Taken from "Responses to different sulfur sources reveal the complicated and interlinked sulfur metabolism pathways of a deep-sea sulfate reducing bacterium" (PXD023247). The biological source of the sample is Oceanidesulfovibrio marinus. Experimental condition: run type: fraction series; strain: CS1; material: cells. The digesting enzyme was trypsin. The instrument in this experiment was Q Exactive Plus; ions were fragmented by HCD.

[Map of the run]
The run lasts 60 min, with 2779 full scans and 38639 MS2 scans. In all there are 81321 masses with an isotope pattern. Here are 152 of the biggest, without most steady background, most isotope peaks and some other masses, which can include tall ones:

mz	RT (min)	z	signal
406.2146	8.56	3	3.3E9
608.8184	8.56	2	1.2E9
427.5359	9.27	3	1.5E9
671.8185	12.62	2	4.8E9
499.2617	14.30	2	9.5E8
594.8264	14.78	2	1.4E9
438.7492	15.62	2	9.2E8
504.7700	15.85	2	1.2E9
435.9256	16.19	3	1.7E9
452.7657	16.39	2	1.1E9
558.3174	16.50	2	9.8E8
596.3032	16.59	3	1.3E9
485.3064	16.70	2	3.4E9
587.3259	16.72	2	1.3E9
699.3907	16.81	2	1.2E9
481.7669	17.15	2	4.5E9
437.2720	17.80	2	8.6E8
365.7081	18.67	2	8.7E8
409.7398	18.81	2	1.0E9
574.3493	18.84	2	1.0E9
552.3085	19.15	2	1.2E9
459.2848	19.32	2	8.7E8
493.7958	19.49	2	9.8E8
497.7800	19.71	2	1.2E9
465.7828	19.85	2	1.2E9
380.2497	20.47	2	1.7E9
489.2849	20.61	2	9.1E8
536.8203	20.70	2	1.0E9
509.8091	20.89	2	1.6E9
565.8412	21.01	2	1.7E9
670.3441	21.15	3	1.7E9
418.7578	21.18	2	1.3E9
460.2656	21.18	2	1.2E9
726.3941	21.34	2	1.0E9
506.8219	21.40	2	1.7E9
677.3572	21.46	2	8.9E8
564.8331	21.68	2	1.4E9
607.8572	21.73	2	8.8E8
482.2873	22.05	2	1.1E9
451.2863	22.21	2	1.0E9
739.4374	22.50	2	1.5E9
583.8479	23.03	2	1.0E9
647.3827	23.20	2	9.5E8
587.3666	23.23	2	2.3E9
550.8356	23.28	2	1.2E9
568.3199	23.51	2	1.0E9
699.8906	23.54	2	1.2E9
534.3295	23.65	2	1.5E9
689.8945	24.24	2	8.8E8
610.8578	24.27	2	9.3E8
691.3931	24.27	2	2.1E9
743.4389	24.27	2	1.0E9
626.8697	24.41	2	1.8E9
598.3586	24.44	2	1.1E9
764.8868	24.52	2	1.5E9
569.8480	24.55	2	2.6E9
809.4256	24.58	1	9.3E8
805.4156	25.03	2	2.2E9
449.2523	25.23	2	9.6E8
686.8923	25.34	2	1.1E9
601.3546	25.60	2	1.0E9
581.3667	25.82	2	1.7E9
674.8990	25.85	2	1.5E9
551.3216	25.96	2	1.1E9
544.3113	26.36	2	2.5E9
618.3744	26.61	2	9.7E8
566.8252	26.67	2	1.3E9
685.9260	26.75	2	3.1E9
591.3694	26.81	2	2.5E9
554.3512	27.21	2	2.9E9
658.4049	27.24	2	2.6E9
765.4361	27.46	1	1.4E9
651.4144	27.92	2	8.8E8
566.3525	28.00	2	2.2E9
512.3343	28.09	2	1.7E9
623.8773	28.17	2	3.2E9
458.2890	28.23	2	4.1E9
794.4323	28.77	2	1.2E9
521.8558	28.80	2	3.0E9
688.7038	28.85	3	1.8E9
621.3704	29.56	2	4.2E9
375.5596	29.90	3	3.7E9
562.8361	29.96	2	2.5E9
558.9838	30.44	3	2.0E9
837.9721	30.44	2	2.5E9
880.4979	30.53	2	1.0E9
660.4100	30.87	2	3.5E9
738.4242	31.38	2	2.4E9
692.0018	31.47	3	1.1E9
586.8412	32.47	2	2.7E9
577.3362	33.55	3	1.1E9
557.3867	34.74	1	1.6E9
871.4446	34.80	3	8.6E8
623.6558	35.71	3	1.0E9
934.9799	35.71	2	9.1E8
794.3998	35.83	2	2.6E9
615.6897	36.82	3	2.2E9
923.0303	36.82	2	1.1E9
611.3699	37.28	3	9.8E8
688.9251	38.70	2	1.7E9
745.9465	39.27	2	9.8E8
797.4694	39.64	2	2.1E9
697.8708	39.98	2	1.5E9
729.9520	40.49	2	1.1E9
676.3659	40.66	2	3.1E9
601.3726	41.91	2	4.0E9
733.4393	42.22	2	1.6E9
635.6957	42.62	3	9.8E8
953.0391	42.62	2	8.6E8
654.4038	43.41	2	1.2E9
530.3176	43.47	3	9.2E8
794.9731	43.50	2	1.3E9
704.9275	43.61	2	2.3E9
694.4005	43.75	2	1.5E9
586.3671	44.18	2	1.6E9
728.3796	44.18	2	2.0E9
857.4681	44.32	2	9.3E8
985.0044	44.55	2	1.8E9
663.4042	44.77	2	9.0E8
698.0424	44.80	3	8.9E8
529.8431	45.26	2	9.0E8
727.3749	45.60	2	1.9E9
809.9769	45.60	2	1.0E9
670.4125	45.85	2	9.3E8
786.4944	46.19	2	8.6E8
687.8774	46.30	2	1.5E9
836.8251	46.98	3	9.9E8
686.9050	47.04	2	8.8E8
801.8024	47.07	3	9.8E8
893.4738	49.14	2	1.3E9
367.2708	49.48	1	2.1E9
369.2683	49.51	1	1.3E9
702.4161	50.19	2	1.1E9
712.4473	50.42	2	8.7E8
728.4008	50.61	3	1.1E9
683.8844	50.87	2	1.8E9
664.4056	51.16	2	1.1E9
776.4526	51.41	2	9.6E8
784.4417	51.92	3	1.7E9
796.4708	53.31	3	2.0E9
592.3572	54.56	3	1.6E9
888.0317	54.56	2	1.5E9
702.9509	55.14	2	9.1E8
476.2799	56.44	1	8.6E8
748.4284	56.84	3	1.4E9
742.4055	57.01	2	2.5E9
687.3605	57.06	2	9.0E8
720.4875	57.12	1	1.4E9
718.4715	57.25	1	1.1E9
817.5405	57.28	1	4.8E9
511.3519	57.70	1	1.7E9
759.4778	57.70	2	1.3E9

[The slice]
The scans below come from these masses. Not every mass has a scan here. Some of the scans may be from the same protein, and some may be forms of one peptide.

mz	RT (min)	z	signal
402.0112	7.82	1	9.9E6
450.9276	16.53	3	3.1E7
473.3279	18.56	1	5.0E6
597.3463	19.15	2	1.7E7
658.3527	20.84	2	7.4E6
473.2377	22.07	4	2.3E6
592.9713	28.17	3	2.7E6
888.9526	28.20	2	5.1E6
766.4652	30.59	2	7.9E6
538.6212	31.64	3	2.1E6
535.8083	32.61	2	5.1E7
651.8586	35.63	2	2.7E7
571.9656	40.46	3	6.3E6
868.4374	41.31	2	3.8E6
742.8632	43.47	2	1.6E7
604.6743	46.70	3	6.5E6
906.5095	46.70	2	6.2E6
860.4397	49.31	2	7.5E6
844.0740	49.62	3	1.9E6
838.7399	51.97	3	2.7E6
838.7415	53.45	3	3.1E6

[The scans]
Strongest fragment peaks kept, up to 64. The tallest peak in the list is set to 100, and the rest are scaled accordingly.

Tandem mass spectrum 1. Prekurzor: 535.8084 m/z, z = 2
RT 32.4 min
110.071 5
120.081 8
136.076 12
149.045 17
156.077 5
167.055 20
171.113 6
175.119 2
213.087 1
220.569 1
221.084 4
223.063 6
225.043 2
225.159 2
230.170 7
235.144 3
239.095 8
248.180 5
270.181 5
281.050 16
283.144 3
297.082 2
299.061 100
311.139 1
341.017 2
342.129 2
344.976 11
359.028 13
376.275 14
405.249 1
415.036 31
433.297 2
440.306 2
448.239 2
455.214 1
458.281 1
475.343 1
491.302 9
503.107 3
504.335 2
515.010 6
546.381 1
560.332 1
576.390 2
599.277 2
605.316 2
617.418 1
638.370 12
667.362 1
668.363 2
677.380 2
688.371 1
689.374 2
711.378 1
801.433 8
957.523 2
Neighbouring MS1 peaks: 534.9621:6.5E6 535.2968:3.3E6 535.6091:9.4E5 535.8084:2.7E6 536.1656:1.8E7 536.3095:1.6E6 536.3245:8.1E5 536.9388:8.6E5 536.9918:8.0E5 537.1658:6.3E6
First choice: IGVYFDK[TMT6plex] (prob. 0.99)
Protein: Hydrogenase iron-sulfur subunit (E8L03_09640, A0ABX6NEY9)
Annotation:
  376.28 y1
  136.08 immonium Y
  638.37 y3
  491.30 y2
  120.08 immonium F
  801.43 y4
  230.17 cleaved tag
  171.11 b2
  270.18 b3
  957.52 y6

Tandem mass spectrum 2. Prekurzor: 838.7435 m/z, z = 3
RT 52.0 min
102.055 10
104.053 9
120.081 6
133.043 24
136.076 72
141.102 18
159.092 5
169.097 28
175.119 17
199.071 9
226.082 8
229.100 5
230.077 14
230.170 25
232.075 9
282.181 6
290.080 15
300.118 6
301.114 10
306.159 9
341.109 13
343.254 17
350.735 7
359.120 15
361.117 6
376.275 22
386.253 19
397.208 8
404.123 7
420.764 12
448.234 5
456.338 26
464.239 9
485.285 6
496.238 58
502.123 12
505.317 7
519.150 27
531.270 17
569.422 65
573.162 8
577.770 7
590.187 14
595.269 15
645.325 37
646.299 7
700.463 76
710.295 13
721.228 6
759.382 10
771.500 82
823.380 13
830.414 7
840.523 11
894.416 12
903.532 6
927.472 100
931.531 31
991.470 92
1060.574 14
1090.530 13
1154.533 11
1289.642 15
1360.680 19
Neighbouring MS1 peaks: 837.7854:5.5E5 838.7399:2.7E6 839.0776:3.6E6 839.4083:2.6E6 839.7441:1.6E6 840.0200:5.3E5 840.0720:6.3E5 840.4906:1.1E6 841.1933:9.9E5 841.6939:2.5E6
First choice: [TMT6plex]-ILIMAC[Carbamidomethyl]ENDAYPALDM[Oxidation]AAMR (prob. 0.98)
Protein: Hydrogenase iron-sulfur subunit (E8L03_09640, A0ABX6NEY9)
Annotation:
  927.47 y9-CH4SO
  991.47 y9
  771.50 b5
  700.46 b4
  136.08 immonium Y
  569.42 b3
  496.24 y9^2
  931.53 b6
  169.10 PA internal
  519.15 C[Carbamidomethyl]END internal
  456.34 b2
  230.17 cleaved tag
  133.04 immonium C(cam)
  1360.68 b10
  141.10 PA-CO internal
  175.12 y1
  531.27 y5-CH4SO
  343.25 b1
  595.27 y5
  290.08 C[Carbamidomethyl]E internal
  1289.64 b9
  359.12 END internal
  1060.57 b7
  230.08 ND internal
  341.11 END-H2O internal
  823.38 y7
  710.30 y6
  1090.53 y10-CH4SO
  894.42 y8
  1154.53 y10
  102.06 immonium E
  301.11 NDA internal
  759.38 y7-CH4SO
  464.24 y9-CH4SO^2
  232.08 AC[Carbamidomethyl] internal
  104.05 immonium M
  306.16 y2
  397.21 PALD internal
  830.41 y8-CH4SO
  577.77 y10^2
  646.30 y6-CH4SO
  404.12 C[Carbamidomethyl]EN internal
  903.53 a6
  282.18 PAL internal
  361.12 AC[Carbamidomethyl]E internal
  448.23 y4

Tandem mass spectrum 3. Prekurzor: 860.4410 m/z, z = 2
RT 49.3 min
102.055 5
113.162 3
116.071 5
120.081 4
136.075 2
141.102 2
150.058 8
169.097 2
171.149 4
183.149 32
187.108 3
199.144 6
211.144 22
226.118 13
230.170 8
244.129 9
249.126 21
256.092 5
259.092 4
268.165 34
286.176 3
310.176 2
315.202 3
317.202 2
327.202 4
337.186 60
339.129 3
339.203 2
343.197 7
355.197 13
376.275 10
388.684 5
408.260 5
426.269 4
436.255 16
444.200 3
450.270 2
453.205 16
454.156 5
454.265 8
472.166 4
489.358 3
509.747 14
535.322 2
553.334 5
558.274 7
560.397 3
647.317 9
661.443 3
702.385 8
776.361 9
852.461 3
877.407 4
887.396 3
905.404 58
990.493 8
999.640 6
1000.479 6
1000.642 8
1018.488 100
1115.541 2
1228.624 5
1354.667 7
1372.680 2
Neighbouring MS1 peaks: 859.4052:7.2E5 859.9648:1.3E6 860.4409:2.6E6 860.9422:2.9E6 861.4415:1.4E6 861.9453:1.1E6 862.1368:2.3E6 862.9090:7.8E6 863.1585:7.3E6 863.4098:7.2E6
First choice: [TMT6plex]-SSGGEEELPIGSVVM (prob. 0.99)
Protein: Hydrogenase iron-sulfur subunit (E8L03_09640, A0ABX6NEY9)
Annotation:
  1018.49 b8
  905.40 b7
  268.17 PIG internal
  249.13 y2
  355.20 PIGS internal
  226.12 GSV-H2O internal
  776.36 b6
  647.32 b5
  244.13 GSV internal
  230.17 cleaved tag
  454.27 PIGSV internal
  990.49 a8
  150.06 y1
  702.39 y7
  1354.67 b12-H2O
  343.20 GSVV internal
  1000.48 b8-H2O
  102.06 immonium E
  553.33 PIGSVV internal
  1228.62 b10
  877.41 a7
  286.18 SVV internal
  887.40 b7-H2O
  1115.54 b9
  317.20 b1
  1372.68 b12

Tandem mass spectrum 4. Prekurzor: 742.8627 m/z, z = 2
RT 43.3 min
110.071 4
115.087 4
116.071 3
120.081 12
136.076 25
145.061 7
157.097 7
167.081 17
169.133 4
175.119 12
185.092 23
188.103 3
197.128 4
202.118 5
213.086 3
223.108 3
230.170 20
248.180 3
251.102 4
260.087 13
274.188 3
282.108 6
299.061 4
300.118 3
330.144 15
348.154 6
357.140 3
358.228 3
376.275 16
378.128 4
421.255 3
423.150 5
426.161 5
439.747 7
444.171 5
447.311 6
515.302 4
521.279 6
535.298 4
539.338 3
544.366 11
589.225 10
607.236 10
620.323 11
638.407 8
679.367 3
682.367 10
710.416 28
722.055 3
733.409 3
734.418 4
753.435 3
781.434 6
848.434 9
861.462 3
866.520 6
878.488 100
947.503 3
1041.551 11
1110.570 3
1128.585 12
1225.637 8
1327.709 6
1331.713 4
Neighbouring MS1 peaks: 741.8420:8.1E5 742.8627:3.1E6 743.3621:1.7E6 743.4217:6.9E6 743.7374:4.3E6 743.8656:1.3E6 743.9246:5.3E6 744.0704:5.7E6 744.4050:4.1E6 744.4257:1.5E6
First choice: SGDPSYPVFNFVR (prob. 0.99)
Protein: Hydrogenase iron-sulfur subunit (E8L03_09640, A0ABX6NEY9)
Annotation:
  878.49 y7
  136.08 immonium Y
  185.09 PS internal
  167.08 PS-H2O internal
  330.14 PSY-H2O internal
  260.09 b3
  120.08 immonium F
  175.12 y1
  1128.59 y9
  1041.55 y8
  589.23 b6-H2O
  682.37 y5
  607.24 b6
  1225.64 y10
  145.06 b2
  439.75 y7^2
  157.10 PS-CO internal
  521.28 y8^2
  348.15 PSY internal
  781.43 y6
  282.11 DPS-H2O internal
  426.16 b5-H2O
  444.17 b5
  251.10 SY internal
  169.13 PV-CO internal
  535.30 y4
  197.13 PV internal
  861.46 y7-NH3
  300.12 DPS internal
  213.09 DP internal
  223.11 SY-CO internal
  357.14 b4
  1110.57 y9-H2O
  274.19 y2
  421.26 y3

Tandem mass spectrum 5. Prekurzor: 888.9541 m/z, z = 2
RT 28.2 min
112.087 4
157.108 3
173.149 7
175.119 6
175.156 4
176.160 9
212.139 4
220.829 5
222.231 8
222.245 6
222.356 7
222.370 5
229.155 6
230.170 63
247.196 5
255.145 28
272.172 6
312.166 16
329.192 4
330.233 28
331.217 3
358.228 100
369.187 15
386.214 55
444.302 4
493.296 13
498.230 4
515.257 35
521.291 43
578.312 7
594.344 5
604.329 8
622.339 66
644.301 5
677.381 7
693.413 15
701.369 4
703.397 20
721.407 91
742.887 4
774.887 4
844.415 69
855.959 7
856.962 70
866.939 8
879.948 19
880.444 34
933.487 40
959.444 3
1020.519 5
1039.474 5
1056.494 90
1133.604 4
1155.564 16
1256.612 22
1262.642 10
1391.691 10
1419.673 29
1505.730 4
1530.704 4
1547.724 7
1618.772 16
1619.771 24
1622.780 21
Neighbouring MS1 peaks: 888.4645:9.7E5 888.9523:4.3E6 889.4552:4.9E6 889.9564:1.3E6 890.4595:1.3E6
First choice: [TMT6plex]-QYTVPDSIEEGGPR (prob. 0.99)
Protein: Hydrogenase iron-sulfur subunit (E8L03_09640, A0ABX6NEY9)
Annotation:
  358.23 b1
  721.41 b4
  1056.49 y10
  844.42 y8
  622.34 b3
  230.17 cleaved tag
  386.21 y4
  521.29 b2
  933.49 b6
  515.26 y5
  880.44 precursor-NH3^2
  1419.67 y13
  330.23 a1
  255.15 y2-NH3
  1256.61 y12
  703.40 b4-H2O
  879.95 precursor-H2O^2
  312.17 y3-NH3
  1155.56 y11
  693.41 a4
  369.19 y4-NH3
  493.30 a2
  1391.69 b10
  1262.64 b9
  604.33 b3-H2O
  175.12 y1
  272.17 y2
  594.34 a3
  1020.52 b7
  644.30 y6
  1039.47 y10-NH3
  329.19 y3
  1133.60 b8
  112.09 immonium R-NH3
  498.23 y5-NH3
  1505.73 b12
  959.44 y9
  157.11 y1-H2O

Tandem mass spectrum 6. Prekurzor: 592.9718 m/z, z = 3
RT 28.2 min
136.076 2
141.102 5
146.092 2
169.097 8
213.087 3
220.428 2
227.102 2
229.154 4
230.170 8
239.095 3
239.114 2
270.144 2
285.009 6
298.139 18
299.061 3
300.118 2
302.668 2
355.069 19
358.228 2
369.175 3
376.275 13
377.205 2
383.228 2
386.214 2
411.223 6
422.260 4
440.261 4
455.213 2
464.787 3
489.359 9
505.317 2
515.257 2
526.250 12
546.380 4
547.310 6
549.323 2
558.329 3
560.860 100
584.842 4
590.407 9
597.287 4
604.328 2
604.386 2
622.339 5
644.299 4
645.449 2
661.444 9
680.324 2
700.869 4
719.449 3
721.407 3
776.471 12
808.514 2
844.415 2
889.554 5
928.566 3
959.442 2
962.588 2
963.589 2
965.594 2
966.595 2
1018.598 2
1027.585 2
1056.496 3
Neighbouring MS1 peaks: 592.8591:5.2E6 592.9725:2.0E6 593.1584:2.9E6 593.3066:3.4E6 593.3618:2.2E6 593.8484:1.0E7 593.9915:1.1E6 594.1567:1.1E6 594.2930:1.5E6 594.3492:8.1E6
The same neutral mass as scan 5, at another charge and at about the same time. The peaks in common include that scan's b3, b4, y4, y5, y6, y8, y9 and y10.
First choice: [TMT6plex]-QYTVPDSIEEGGPR (prob. 0.90)
Protein: Hydrogenase iron-sulfur subunit (E8L03_09640, A0ABX6NEY9)
Annotation:
  230.17 cleaved tag
  622.34 b3
  644.30 y6
  721.41 b4
  1056.50 y10
  604.33 b3-H2O
  386.21 y4
  844.42 y8
  959.44 y9
  358.23 b1
  136.08 immonium Y
  515.26 y5

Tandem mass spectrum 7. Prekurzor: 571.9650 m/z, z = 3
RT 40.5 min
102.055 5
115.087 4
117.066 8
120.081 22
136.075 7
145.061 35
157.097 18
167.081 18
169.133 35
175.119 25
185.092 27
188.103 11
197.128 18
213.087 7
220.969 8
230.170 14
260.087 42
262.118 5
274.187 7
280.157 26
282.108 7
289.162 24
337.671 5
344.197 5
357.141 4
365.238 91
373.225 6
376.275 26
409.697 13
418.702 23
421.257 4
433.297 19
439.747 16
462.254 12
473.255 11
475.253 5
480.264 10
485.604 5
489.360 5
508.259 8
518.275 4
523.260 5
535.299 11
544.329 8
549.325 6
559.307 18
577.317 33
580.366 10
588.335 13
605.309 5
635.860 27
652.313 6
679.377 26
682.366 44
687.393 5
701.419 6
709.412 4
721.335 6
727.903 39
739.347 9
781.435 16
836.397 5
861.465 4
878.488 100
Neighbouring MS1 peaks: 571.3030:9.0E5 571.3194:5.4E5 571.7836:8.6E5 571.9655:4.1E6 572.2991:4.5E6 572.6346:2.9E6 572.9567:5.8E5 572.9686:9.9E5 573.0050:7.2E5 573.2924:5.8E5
Relative to scan 4, this peptide measures about 229.16 Da heavier. The peaks in common include that scan's y1, y2, y3, y4, y5, y6, y7 and y7^2. Moved by the same mass: that scan's b6 to 836.40.
First choice: [TMT6plex]-SGDPSYPVFNFVR (prob. 0.99)
Protein: Hydrogenase iron-sulfur subunit (E8L03_09640, A0ABX6NEY9)
Annotation:
  878.49 y7
  682.37 y5
  175.12 y1
  120.08 immonium F
  781.44 y6
  439.75 y7^2
  230.17 cleaved tag
  535.30 y4
  508.26 VFNF internal
  274.19 y2
  136.08 immonium Y
  605.31 PVFNF internal
  836.40 b6
  344.20 PVF internal
  421.26 y3
  357.14 GDPS internal
  518.28 y4-NH3
  861.47 y7-NH3
Looks chimeric with: [TMT6plex]-GGMILSSEEFGK[TMT6plex] (3+, m/z 571.65): y1 376.28, y2 433.30, b3 475.25, y3 580.37, b4 588.34, b5 701.42, y4 709.41

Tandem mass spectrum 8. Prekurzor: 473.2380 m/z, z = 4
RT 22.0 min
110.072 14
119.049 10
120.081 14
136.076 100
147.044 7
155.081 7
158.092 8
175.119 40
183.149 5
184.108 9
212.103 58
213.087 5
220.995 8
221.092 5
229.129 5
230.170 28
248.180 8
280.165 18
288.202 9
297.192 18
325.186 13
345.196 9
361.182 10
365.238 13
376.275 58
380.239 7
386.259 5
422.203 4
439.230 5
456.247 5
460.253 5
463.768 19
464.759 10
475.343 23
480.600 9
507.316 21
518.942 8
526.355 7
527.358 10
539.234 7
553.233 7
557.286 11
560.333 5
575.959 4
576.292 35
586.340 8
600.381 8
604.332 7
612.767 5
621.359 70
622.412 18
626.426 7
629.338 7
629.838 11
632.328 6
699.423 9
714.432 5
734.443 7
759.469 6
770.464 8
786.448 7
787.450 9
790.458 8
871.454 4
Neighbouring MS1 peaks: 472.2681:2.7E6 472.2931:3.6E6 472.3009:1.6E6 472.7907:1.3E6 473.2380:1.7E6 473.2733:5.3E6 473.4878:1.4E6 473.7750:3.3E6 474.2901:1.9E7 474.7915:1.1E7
First choice: [TMT6plex]-YGDDYQC[Carbamidomethyl]HFVK[TMT6plex] (prob. 0.99)
Protein: Hydrogenase iron-sulfur subunit (E8L03_09640, A0ABX6NEY9)
Annotation:
  136.08 immonium Y
  376.28 y1
  230.17 cleaved tag
  475.34 y2
  622.41 y3
  110.07 immonium H
  120.08 immonium F
  365.24 a1
  380.24 y4^2
  759.47 y4
  460.25 y5^2

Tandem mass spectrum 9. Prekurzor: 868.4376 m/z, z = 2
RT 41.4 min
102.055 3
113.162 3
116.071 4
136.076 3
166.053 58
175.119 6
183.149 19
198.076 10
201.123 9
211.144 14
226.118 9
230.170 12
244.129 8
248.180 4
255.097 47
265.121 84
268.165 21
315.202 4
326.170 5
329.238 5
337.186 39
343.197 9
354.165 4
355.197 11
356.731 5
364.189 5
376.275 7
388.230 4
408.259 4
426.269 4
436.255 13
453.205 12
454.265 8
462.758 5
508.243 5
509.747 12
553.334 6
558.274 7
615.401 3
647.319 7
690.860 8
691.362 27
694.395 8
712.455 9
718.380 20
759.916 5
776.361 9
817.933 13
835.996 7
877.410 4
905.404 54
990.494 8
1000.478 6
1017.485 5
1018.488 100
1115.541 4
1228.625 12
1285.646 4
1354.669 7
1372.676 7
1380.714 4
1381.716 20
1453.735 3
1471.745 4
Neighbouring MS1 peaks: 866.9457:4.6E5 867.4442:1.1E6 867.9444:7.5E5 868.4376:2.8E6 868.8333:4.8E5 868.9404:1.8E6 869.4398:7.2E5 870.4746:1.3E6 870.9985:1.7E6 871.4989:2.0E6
Relative to scan 3, the neutral mass is about 15.99 Da heavier. Shared peaks include scan 3's b5, b6, b7, b8, b9, b10 and b12. Moved by the same mass: scan 3's y1 to 166.05, y2 to 265.12, y7 to 718.38.
First choice: [TMT6plex]-SSGGEEELPIGSVVM[Oxidation] (prob. 0.99)
Protein: Hydrogenase iron-sulfur subunit (E8L03_09640, A0ABX6NEY9)
Annotation:
  1018.49 b8
  265.12 y2
  166.05 y1
  905.40 b7
  268.17 PIG internal
  718.38 y7
  183.15 LP-CO internal
  211.14 LP internal
  230.17 cleaved tag
  1228.63 b10
  355.20 PIGS internal
  201.12 y2-CH4SO
  343.20 GSVV internal
  226.12 GSV-H2O internal
  776.36 b6
  244.13 GSV internal
  990.49 a8
  454.27 PIGSV internal
  1354.67 b12-H2O
  647.32 b5
  1372.68 b12
  553.33 PIGSVV internal
  1000.48 b8-H2O
  508.24 y5
  364.19 y3
  1115.54 b9
  877.41 a7
  1285.65 b11
  1471.75 b13
  102.06 immonium E
  1453.74 b13-H2O

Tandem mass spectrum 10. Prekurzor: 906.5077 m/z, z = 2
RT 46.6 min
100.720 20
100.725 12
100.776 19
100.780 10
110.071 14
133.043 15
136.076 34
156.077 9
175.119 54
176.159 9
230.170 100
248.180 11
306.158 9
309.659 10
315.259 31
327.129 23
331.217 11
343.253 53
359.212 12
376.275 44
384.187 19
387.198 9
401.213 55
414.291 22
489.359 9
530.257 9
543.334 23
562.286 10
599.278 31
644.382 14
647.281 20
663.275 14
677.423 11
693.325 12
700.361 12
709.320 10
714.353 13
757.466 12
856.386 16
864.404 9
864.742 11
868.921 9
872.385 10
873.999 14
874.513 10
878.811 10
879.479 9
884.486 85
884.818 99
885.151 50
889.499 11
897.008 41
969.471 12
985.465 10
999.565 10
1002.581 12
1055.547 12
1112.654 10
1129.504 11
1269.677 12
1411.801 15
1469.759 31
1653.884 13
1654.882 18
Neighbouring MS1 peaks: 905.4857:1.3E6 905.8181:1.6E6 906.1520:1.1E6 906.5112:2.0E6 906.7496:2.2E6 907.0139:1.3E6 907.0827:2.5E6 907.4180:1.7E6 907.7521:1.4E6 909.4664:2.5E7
First choice: [TMT6plex]-IAETLNQLGIEPER (prob. 0.99)
Protein: Hydrogenase iron-sulfur subunit (E8L03_09640, A0ABX6NEY9)
Annotation:
  230.17 cleaved tag
  401.21 y3
  175.12 y1
  343.25 b1
  1469.76 y13
  315.26 a1
  543.33 b3
  414.29 b2
  384.19 y3-NH3
  1411.80 b11
  644.38 b4
  700.36 y6
  1055.55 y9
  1269.68 y11
  757.47 b5
  1112.65 b8
  999.57 b7
  530.26 y4

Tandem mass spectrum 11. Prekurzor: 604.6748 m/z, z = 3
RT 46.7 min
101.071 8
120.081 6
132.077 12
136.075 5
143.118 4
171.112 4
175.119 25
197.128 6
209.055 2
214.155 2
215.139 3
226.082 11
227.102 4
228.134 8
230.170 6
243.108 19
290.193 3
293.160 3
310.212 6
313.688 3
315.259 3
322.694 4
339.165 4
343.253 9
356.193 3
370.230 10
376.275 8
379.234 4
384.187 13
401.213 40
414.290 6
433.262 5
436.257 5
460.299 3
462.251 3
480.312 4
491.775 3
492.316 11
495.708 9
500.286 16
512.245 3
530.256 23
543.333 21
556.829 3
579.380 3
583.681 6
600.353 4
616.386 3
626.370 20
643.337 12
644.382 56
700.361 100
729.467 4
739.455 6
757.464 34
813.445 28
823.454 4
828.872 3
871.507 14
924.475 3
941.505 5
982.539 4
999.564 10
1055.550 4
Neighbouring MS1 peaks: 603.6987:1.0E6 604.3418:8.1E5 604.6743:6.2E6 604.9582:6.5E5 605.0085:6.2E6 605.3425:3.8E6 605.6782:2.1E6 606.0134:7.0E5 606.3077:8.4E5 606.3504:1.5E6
The same neutral mass as scan 10, in a different charge state and at about the same time. Shared peaks include that scan's b4, b5, b7, y1, y3, y4, y6 and y9.
First choice: [TMT6plex]-IAETLNQLGIEPER (prob. 0.99)
Protein: Hydrogenase iron-sulfur subunit (E8L03_09640, A0ABX6NEY9)
Annotation:
  700.36 y6
  644.38 b4
  401.21 y3
  757.46 b5
  813.45 y7
  175.12 y1
  530.26 y4
  543.33 b3
  626.37 b4-H2O
  243.11 NQ internal
  871.51 b6
  384.19 y3-NH3
  643.34 y5
  999.56 b7
  343.25 b1
  101.07 immonium Q
  228.13 LN internal
  414.29 b2
  230.17 cleaved tag
  197.13 TL-H2O internal
  739.46 b5-H2O
  941.51 y8
  171.11 LG internal
  143.12 LG-CO internal
  1055.55 y9
  982.54 b7-NH3
  729.47 a5
  227.10 EP internal
  616.39 a4
  512.25 y4-H2O
  462.25 y8-H2O^2
  924.48 y8-NH3
  356.19 LNQ internal
  315.26 a1
  215.14 TL internal

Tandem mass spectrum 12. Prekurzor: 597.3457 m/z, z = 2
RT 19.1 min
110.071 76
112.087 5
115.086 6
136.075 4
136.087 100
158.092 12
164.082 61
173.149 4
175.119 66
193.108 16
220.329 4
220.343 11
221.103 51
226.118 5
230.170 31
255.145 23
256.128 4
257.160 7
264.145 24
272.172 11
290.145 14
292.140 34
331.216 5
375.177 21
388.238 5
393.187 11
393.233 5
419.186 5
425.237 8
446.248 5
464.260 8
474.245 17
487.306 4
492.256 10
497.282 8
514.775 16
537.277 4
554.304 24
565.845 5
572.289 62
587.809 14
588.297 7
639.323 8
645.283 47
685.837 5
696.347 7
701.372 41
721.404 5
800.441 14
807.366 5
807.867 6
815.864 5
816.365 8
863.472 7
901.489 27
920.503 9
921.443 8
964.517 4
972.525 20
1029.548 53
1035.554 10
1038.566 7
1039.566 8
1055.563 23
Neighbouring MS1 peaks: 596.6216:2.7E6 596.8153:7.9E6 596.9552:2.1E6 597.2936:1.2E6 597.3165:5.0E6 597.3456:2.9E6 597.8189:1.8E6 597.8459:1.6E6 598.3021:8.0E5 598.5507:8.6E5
First choice: [TMT6plex]-TGVYAAGAVR (prob. 0.90)
Protein: Hydrogenase iron-sulfur subunit (E8L03_09640, A0ABX6NEY9)
Annotation:
  175.12 y1
  230.17 cleaved tag
  158.09 y1-NH3
  920.50 b8
  863.47 y9
  257.16 y2-NH3
  721.40 b5
  331.22 b1
  112.09 immonium R-NH3
  388.24 b2
  136.08 immonium Y
  487.31 b3

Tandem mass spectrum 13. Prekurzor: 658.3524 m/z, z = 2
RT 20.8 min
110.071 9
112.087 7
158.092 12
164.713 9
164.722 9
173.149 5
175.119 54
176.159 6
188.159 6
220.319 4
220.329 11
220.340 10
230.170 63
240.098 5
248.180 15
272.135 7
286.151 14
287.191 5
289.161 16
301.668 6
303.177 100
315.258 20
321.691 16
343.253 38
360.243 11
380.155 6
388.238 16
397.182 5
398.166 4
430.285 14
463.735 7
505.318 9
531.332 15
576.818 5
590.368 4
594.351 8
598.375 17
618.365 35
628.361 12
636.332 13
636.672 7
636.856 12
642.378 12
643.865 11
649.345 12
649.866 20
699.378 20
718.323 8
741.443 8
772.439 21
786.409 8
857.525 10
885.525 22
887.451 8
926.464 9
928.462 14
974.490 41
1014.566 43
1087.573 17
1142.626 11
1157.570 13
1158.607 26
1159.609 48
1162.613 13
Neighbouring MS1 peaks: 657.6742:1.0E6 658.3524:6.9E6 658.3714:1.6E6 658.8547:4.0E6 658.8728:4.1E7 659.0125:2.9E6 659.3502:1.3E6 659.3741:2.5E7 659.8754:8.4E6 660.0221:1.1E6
First choice: [TMT6plex]-GTPLPNW[Dioxidation]NR (prob. 0.85)
Protein: Hydrogenase iron-sulfur subunit (E8L03_09640, A0ABX6NEY9)
Annotation:
  230.17 cleaved tag
  175.12 y1
  598.38 b4
  289.16 y2
  388.24 b2
  928.46 y7
  649.35 precursor-H2O^2
  158.09 y1-NH3
  360.24 a2
  718.32 y5
  272.14 y2-NH3
  112.09 immonium R-NH3
  287.19 b1

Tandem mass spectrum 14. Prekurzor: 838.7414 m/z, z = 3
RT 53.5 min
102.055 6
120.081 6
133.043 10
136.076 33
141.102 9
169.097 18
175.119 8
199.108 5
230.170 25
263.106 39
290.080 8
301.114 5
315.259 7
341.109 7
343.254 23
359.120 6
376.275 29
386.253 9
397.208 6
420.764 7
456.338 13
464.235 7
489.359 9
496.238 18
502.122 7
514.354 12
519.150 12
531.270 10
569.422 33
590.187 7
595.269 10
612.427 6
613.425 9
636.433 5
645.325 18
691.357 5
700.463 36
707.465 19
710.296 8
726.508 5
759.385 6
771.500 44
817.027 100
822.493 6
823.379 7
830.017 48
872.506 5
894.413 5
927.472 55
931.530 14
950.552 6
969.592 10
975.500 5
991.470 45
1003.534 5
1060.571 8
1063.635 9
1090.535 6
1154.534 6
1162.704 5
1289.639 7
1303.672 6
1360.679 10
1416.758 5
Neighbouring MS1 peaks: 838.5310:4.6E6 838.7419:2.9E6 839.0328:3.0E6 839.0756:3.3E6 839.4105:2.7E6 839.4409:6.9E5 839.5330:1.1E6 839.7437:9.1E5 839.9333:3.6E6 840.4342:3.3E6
Same precursor as scan 2. A modification may sit on another residue here, which would move the fragments between the two sites. The peaks in common include that scan's y1, y5, y6, y7, y8, y9, y9^2 and y10.
First choice: [TMT6plex]-ILIMAC[Carbamidomethyl]ENDAYPALDMAAM[Oxidation]R (prob. 0.75) or [TMT6plex]-ILIMAC[Carbamidomethyl]ENDAYPALDM[Oxidation]AAMR (prob. 0.20)
Protein: Hydrogenase iron-sulfur subunit (E8L03_09640, A0ABX6NEY9)
Annotation, taking the likeliest candidate:
  927.47 y9-CH4SO
  991.47 y9
  771.50 b5
  700.46 b4
  569.42 b3
  136.08 immonium Y
  230.17 cleaved tag
  343.25 b1
  496.24 y9^2
  931.53 b6
  456.34 b2
  519.15 C[Carbamidomethyl]END internal
  133.04 immonium C(cam)
  531.27 y5-CH4SO
  595.27 y5
  1360.68 b10
  1060.57 b7
  710.30 y6
  175.12 y1
  1289.64 b9
  823.38 y7
  315.26 a1
  341.11 END-H2O internal
  359.12 END internal
  102.06 immonium E
  397.21 PALD internal
  1090.54 y10-CH4SO
  1154.53 y10
  759.39 y7-CH4SO
  301.11 NDA internal
  894.41 y8

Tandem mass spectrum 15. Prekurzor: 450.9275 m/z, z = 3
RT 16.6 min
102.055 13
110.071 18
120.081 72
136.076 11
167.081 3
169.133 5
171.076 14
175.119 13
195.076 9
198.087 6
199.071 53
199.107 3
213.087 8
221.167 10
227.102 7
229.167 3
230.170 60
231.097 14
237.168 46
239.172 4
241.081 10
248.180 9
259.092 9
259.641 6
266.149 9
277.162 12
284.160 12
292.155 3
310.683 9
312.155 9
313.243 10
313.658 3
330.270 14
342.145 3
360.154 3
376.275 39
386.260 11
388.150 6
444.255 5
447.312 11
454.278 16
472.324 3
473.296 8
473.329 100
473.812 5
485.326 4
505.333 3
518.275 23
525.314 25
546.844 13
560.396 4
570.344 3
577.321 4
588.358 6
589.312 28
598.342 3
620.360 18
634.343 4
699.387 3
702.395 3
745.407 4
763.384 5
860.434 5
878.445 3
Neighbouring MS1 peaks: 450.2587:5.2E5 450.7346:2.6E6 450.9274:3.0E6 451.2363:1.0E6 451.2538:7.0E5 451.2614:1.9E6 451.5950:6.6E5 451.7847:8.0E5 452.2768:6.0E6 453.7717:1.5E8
First choice: no confident match

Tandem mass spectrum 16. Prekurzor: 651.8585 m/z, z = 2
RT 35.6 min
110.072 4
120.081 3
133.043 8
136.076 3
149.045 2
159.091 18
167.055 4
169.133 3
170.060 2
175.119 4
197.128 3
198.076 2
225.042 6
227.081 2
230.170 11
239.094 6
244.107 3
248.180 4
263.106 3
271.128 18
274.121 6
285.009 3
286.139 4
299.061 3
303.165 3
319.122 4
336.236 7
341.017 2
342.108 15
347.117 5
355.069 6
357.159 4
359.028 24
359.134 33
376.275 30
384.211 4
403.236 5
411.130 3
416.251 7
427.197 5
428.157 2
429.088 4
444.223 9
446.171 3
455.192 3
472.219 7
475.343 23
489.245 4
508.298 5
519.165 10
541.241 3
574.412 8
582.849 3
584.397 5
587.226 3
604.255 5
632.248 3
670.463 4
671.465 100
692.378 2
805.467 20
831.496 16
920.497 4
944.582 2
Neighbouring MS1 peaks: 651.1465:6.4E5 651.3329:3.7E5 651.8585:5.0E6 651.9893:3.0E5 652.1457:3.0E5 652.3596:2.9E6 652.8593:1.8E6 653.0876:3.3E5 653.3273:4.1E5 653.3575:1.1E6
First choice: WGDLC[Carbamidomethyl]PVVK[TMT6plex] (prob. 0.99)
Protein: Hydrogenase iron-sulfur subunit (E8L03_09640, A0ABX6NEY9)
Annotation:
  671.47 y4
  359.13 b3
  376.28 y1
  475.34 y2
  159.09 immonium W
  831.50 y5
  230.17 cleaved tag
  444.22 a4
  574.41 y3
  133.04 immonium C(cam)
  416.25 y5^2
  472.22 b4
  336.24 y4^2
  274.12 LC[Carbamidomethyl] internal
  604.26 a5
  357.16 C[Carbamidomethyl]PV internal
  286.14 GDL internal
  197.13 PV internal
  244.11 b2
  446.17 GDLC[Carbamidomethyl] internal
  632.25 b5
  169.13 PV-CO internal
  944.58 y6

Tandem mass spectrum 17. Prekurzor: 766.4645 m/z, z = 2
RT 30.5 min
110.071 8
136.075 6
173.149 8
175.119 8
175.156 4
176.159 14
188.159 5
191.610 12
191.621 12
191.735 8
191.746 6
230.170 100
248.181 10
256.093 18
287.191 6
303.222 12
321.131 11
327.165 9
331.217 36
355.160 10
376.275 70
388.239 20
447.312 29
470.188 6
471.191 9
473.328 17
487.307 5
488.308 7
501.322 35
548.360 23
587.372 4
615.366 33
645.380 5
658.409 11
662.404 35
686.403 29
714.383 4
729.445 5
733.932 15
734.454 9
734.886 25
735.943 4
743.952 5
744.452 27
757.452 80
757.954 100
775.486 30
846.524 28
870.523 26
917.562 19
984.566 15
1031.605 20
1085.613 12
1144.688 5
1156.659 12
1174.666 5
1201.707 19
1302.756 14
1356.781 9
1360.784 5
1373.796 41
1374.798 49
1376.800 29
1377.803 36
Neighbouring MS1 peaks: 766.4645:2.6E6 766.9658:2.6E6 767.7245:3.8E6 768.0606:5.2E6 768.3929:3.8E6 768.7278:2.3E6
First choice: [TMT6plex]-TGLNAALNTAK[TMT6plex] (prob. 0.99)
Protein: Hydrogenase iron-sulfur subunit (E8L03_09640, A0ABX6NEY9)
Annotation:
  757.95 precursor-NH3^2
  230.17 cleaved tag
  376.28 y1
  331.22 b1
  662.40 y4
  501.32 b3
  615.37 b4
  775.49 y5
  686.40 b5
  447.31 y2
  846.52 y6
  870.52 b7
  548.36 y3
  388.24 b2
  1031.61 y8
  1201.71 y10
  917.56 y7
  473.33 a3
  984.57 b8
  1156.66 b10
  1085.61 b9
  303.22 a1
  658.41 a5
  1144.69 y9
  645.38 y4-NH3
  587.37 a4

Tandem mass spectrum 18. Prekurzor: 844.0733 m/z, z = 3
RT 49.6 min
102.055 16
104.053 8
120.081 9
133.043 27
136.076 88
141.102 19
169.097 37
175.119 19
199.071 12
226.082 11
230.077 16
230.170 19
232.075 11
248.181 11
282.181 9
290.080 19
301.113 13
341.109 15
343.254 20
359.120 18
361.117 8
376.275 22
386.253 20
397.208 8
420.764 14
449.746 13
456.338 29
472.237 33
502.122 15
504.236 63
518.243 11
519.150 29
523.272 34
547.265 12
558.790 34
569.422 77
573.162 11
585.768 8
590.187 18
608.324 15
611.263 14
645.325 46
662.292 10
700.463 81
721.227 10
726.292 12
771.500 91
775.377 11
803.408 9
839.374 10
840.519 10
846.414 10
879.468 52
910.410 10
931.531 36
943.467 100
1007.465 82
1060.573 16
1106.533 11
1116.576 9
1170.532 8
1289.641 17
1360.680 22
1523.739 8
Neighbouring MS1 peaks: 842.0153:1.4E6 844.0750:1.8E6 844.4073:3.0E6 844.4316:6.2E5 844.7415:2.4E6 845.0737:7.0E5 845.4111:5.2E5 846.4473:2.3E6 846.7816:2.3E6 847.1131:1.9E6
Relative to scan 2, this peptide measures about 15.99 Da heavier. The peaks in common include scan 2's b3, b4, b5, b6, b7, b9, b10 and y1. Moved by the same mass: scan 2's y5 to 611.26, y6 to 726.29, y7 to 839.37, y8 to 910.41, y9 to 1007.47.
First choice: [TMT6plex]-ILIMAC[Carbamidomethyl]ENDAYPALDM[Oxidation]AAM[Oxidation]R (prob. 0.99)
Protein: Hydrogenase iron-sulfur subunit (E8L03_09640, A0ABX6NEY9)
Annotation:
  943.47 y9-CH4SO
  771.50 b5
  136.08 immonium Y
  1007.47 y9
  700.46 b4
  569.42 b3
  504.24 y9^2
  169.10 PA internal
  931.53 b6
  472.24 y9-CH4SO^2
  456.34 b2
  519.15 C[Carbamidomethyl]END internal
  133.04 immonium C(cam)
  1360.68 b10
  343.25 b1
  230.17 cleaved tag
  141.10 PA-CO internal
  175.12 y1
  290.08 C[Carbamidomethyl]E internal
  359.12 END internal
  1289.64 b9
  1060.57 b7
  230.08 ND internal
  102.06 immonium E
  341.11 END-H2O internal
  611.26 y5
  301.11 NDA internal
  726.29 y6
  547.27 y5-CH4SO
  232.08 AC[Carbamidomethyl] internal
  775.38 y7-CH4SO
  1106.53 y10-CH4SO
  839.37 y7
  662.29 y6-CH4SO
  846.41 y8-CH4SO
  910.41 y8
  282.18 PAL internal
  585.77 y10^2
  1523.74 b11
  397.21 PALD internal
  1170.53 y10
  361.12 AC[Carbamidomethyl]E internal
  104.05 immonium M

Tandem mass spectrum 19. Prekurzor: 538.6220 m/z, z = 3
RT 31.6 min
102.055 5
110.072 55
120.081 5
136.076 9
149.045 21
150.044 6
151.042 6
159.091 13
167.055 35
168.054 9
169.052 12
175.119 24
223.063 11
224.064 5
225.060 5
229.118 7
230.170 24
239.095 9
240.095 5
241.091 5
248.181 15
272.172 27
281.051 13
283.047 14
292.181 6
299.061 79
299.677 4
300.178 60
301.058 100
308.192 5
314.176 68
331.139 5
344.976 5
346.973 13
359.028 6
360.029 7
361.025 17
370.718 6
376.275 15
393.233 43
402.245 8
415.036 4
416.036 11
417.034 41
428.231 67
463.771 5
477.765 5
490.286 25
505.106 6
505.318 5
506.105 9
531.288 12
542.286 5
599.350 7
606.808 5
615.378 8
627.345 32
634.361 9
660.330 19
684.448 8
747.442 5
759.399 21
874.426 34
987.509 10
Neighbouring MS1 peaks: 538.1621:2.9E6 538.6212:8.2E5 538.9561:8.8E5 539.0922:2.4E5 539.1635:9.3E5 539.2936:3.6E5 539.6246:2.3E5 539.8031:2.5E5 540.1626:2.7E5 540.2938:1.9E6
First choice: [TMT6plex]-YPHLDVEELNR (prob. 0.99)
Protein: Hydrogenase iron-sulfur subunit (E8L03_09640, A0ABX6NEY9)
Annotation:
  314.18 b3^2
  428.23 b5^2
  110.07 immonium H
  393.23 b1
  874.43 y7
  627.35 b3
  490.29 b2
  230.17 cleaved tag
  175.12 y1
  759.40 y6
  660.33 y5
  531.29 y4
  987.51 y8
  136.08 immonium Y
  402.25 y3
  599.35 a3
  370.72 b4^2
  606.81 b8^2
  542.29 b7^2
  102.06 immonium E
  477.77 b6^2

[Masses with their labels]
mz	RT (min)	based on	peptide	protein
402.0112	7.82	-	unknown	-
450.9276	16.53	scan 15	unknown	-
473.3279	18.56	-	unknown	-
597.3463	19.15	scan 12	[TMT6plex]-TGVYAAGAVR	Hydrogenase iron-sulfur subunit (A0ABX6NEY9)
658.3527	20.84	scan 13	[TMT6plex]-GTPLPNW[Dioxidation]NR	Hydrogenase iron-sulfur subunit (A0ABX6NEY9)
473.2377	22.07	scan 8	[TMT6plex]-YGDDYQC[Carbamidomethyl]HFVK[TMT6plex]	Hydrogenase iron-sulfur subunit (A0ABX6NEY9)
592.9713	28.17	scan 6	[TMT6plex]-QYTVPDSIEEGGPR	Hydrogenase iron-sulfur subunit (A0ABX6NEY9)
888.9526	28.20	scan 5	[TMT6plex]-QYTVPDSIEEGGPR	Hydrogenase iron-sulfur subunit (A0ABX6NEY9)
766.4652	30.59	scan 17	[TMT6plex]-TGLNAALNTAK[TMT6plex]	Hydrogenase iron-sulfur subunit (A0ABX6NEY9)
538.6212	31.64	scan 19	[TMT6plex]-YPHLDVEELNR	Hydrogenase iron-sulfur subunit (A0ABX6NEY9)
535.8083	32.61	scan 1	IGVYFDK[TMT6plex]	Hydrogenase iron-sulfur subunit (A0ABX6NEY9)
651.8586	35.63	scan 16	WGDLC[Carbamidomethyl]PVVK[TMT6plex]	Hydrogenase iron-sulfur subunit (A0ABX6NEY9)
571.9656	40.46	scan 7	[TMT6plex]-SGDPSYPVFNFVR	Hydrogenase iron-sulfur subunit (A0ABX6NEY9)
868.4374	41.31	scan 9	[TMT6plex]-SSGGEEELPIGSVVM[Oxidation]	Hydrogenase iron-sulfur subunit (A0ABX6NEY9)
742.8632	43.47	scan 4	SGDPSYPVFNFVR	Hydrogenase iron-sulfur subunit (A0ABX6NEY9)
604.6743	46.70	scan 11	[TMT6plex]-IAETLNQLGIEPER	Hydrogenase iron-sulfur subunit (A0ABX6NEY9)
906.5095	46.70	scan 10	[TMT6plex]-IAETLNQLGIEPER	Hydrogenase iron-sulfur subunit (A0ABX6NEY9)
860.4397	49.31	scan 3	[TMT6plex]-SSGGEEELPIGSVVM	Hydrogenase iron-sulfur subunit (A0ABX6NEY9)
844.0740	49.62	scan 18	[TMT6plex]-ILIMAC[Carbamidomethyl]ENDAYPALDM[Oxidation]AAM[Oxidation]R	Hydrogenase iron-sulfur subunit (A0ABX6NEY9)
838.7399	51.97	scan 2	[TMT6plex]-ILIMAC[Carbamidomethyl]ENDAYPALDM[Oxidation]AAMR	Hydrogenase iron-sulfur subunit (A0ABX6NEY9)
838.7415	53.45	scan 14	[TMT6plex]-ILIMAC[Carbamidomethyl]ENDAYPALDMAAM[Oxidation]R (site uncertain)	Hydrogenase iron-sulfur subunit (A0ABX6NEY9)

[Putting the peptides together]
- Scans 1, 2, 3, 4, 5, 6, 7, 8, 9, 10, 11, 12, 13, 14, 16, 17, 18 and 19: 12 peptides of Hydrogenase iron-sulfur subunit (E8L03_09640, A0ABX6NEY9). These scans cover residues 5-11, 31-39, 137-147, 157-167, 243-257, 501-510, 546-558, 580-588, 620-653, 695-705 and 717-730 of its 766 residues.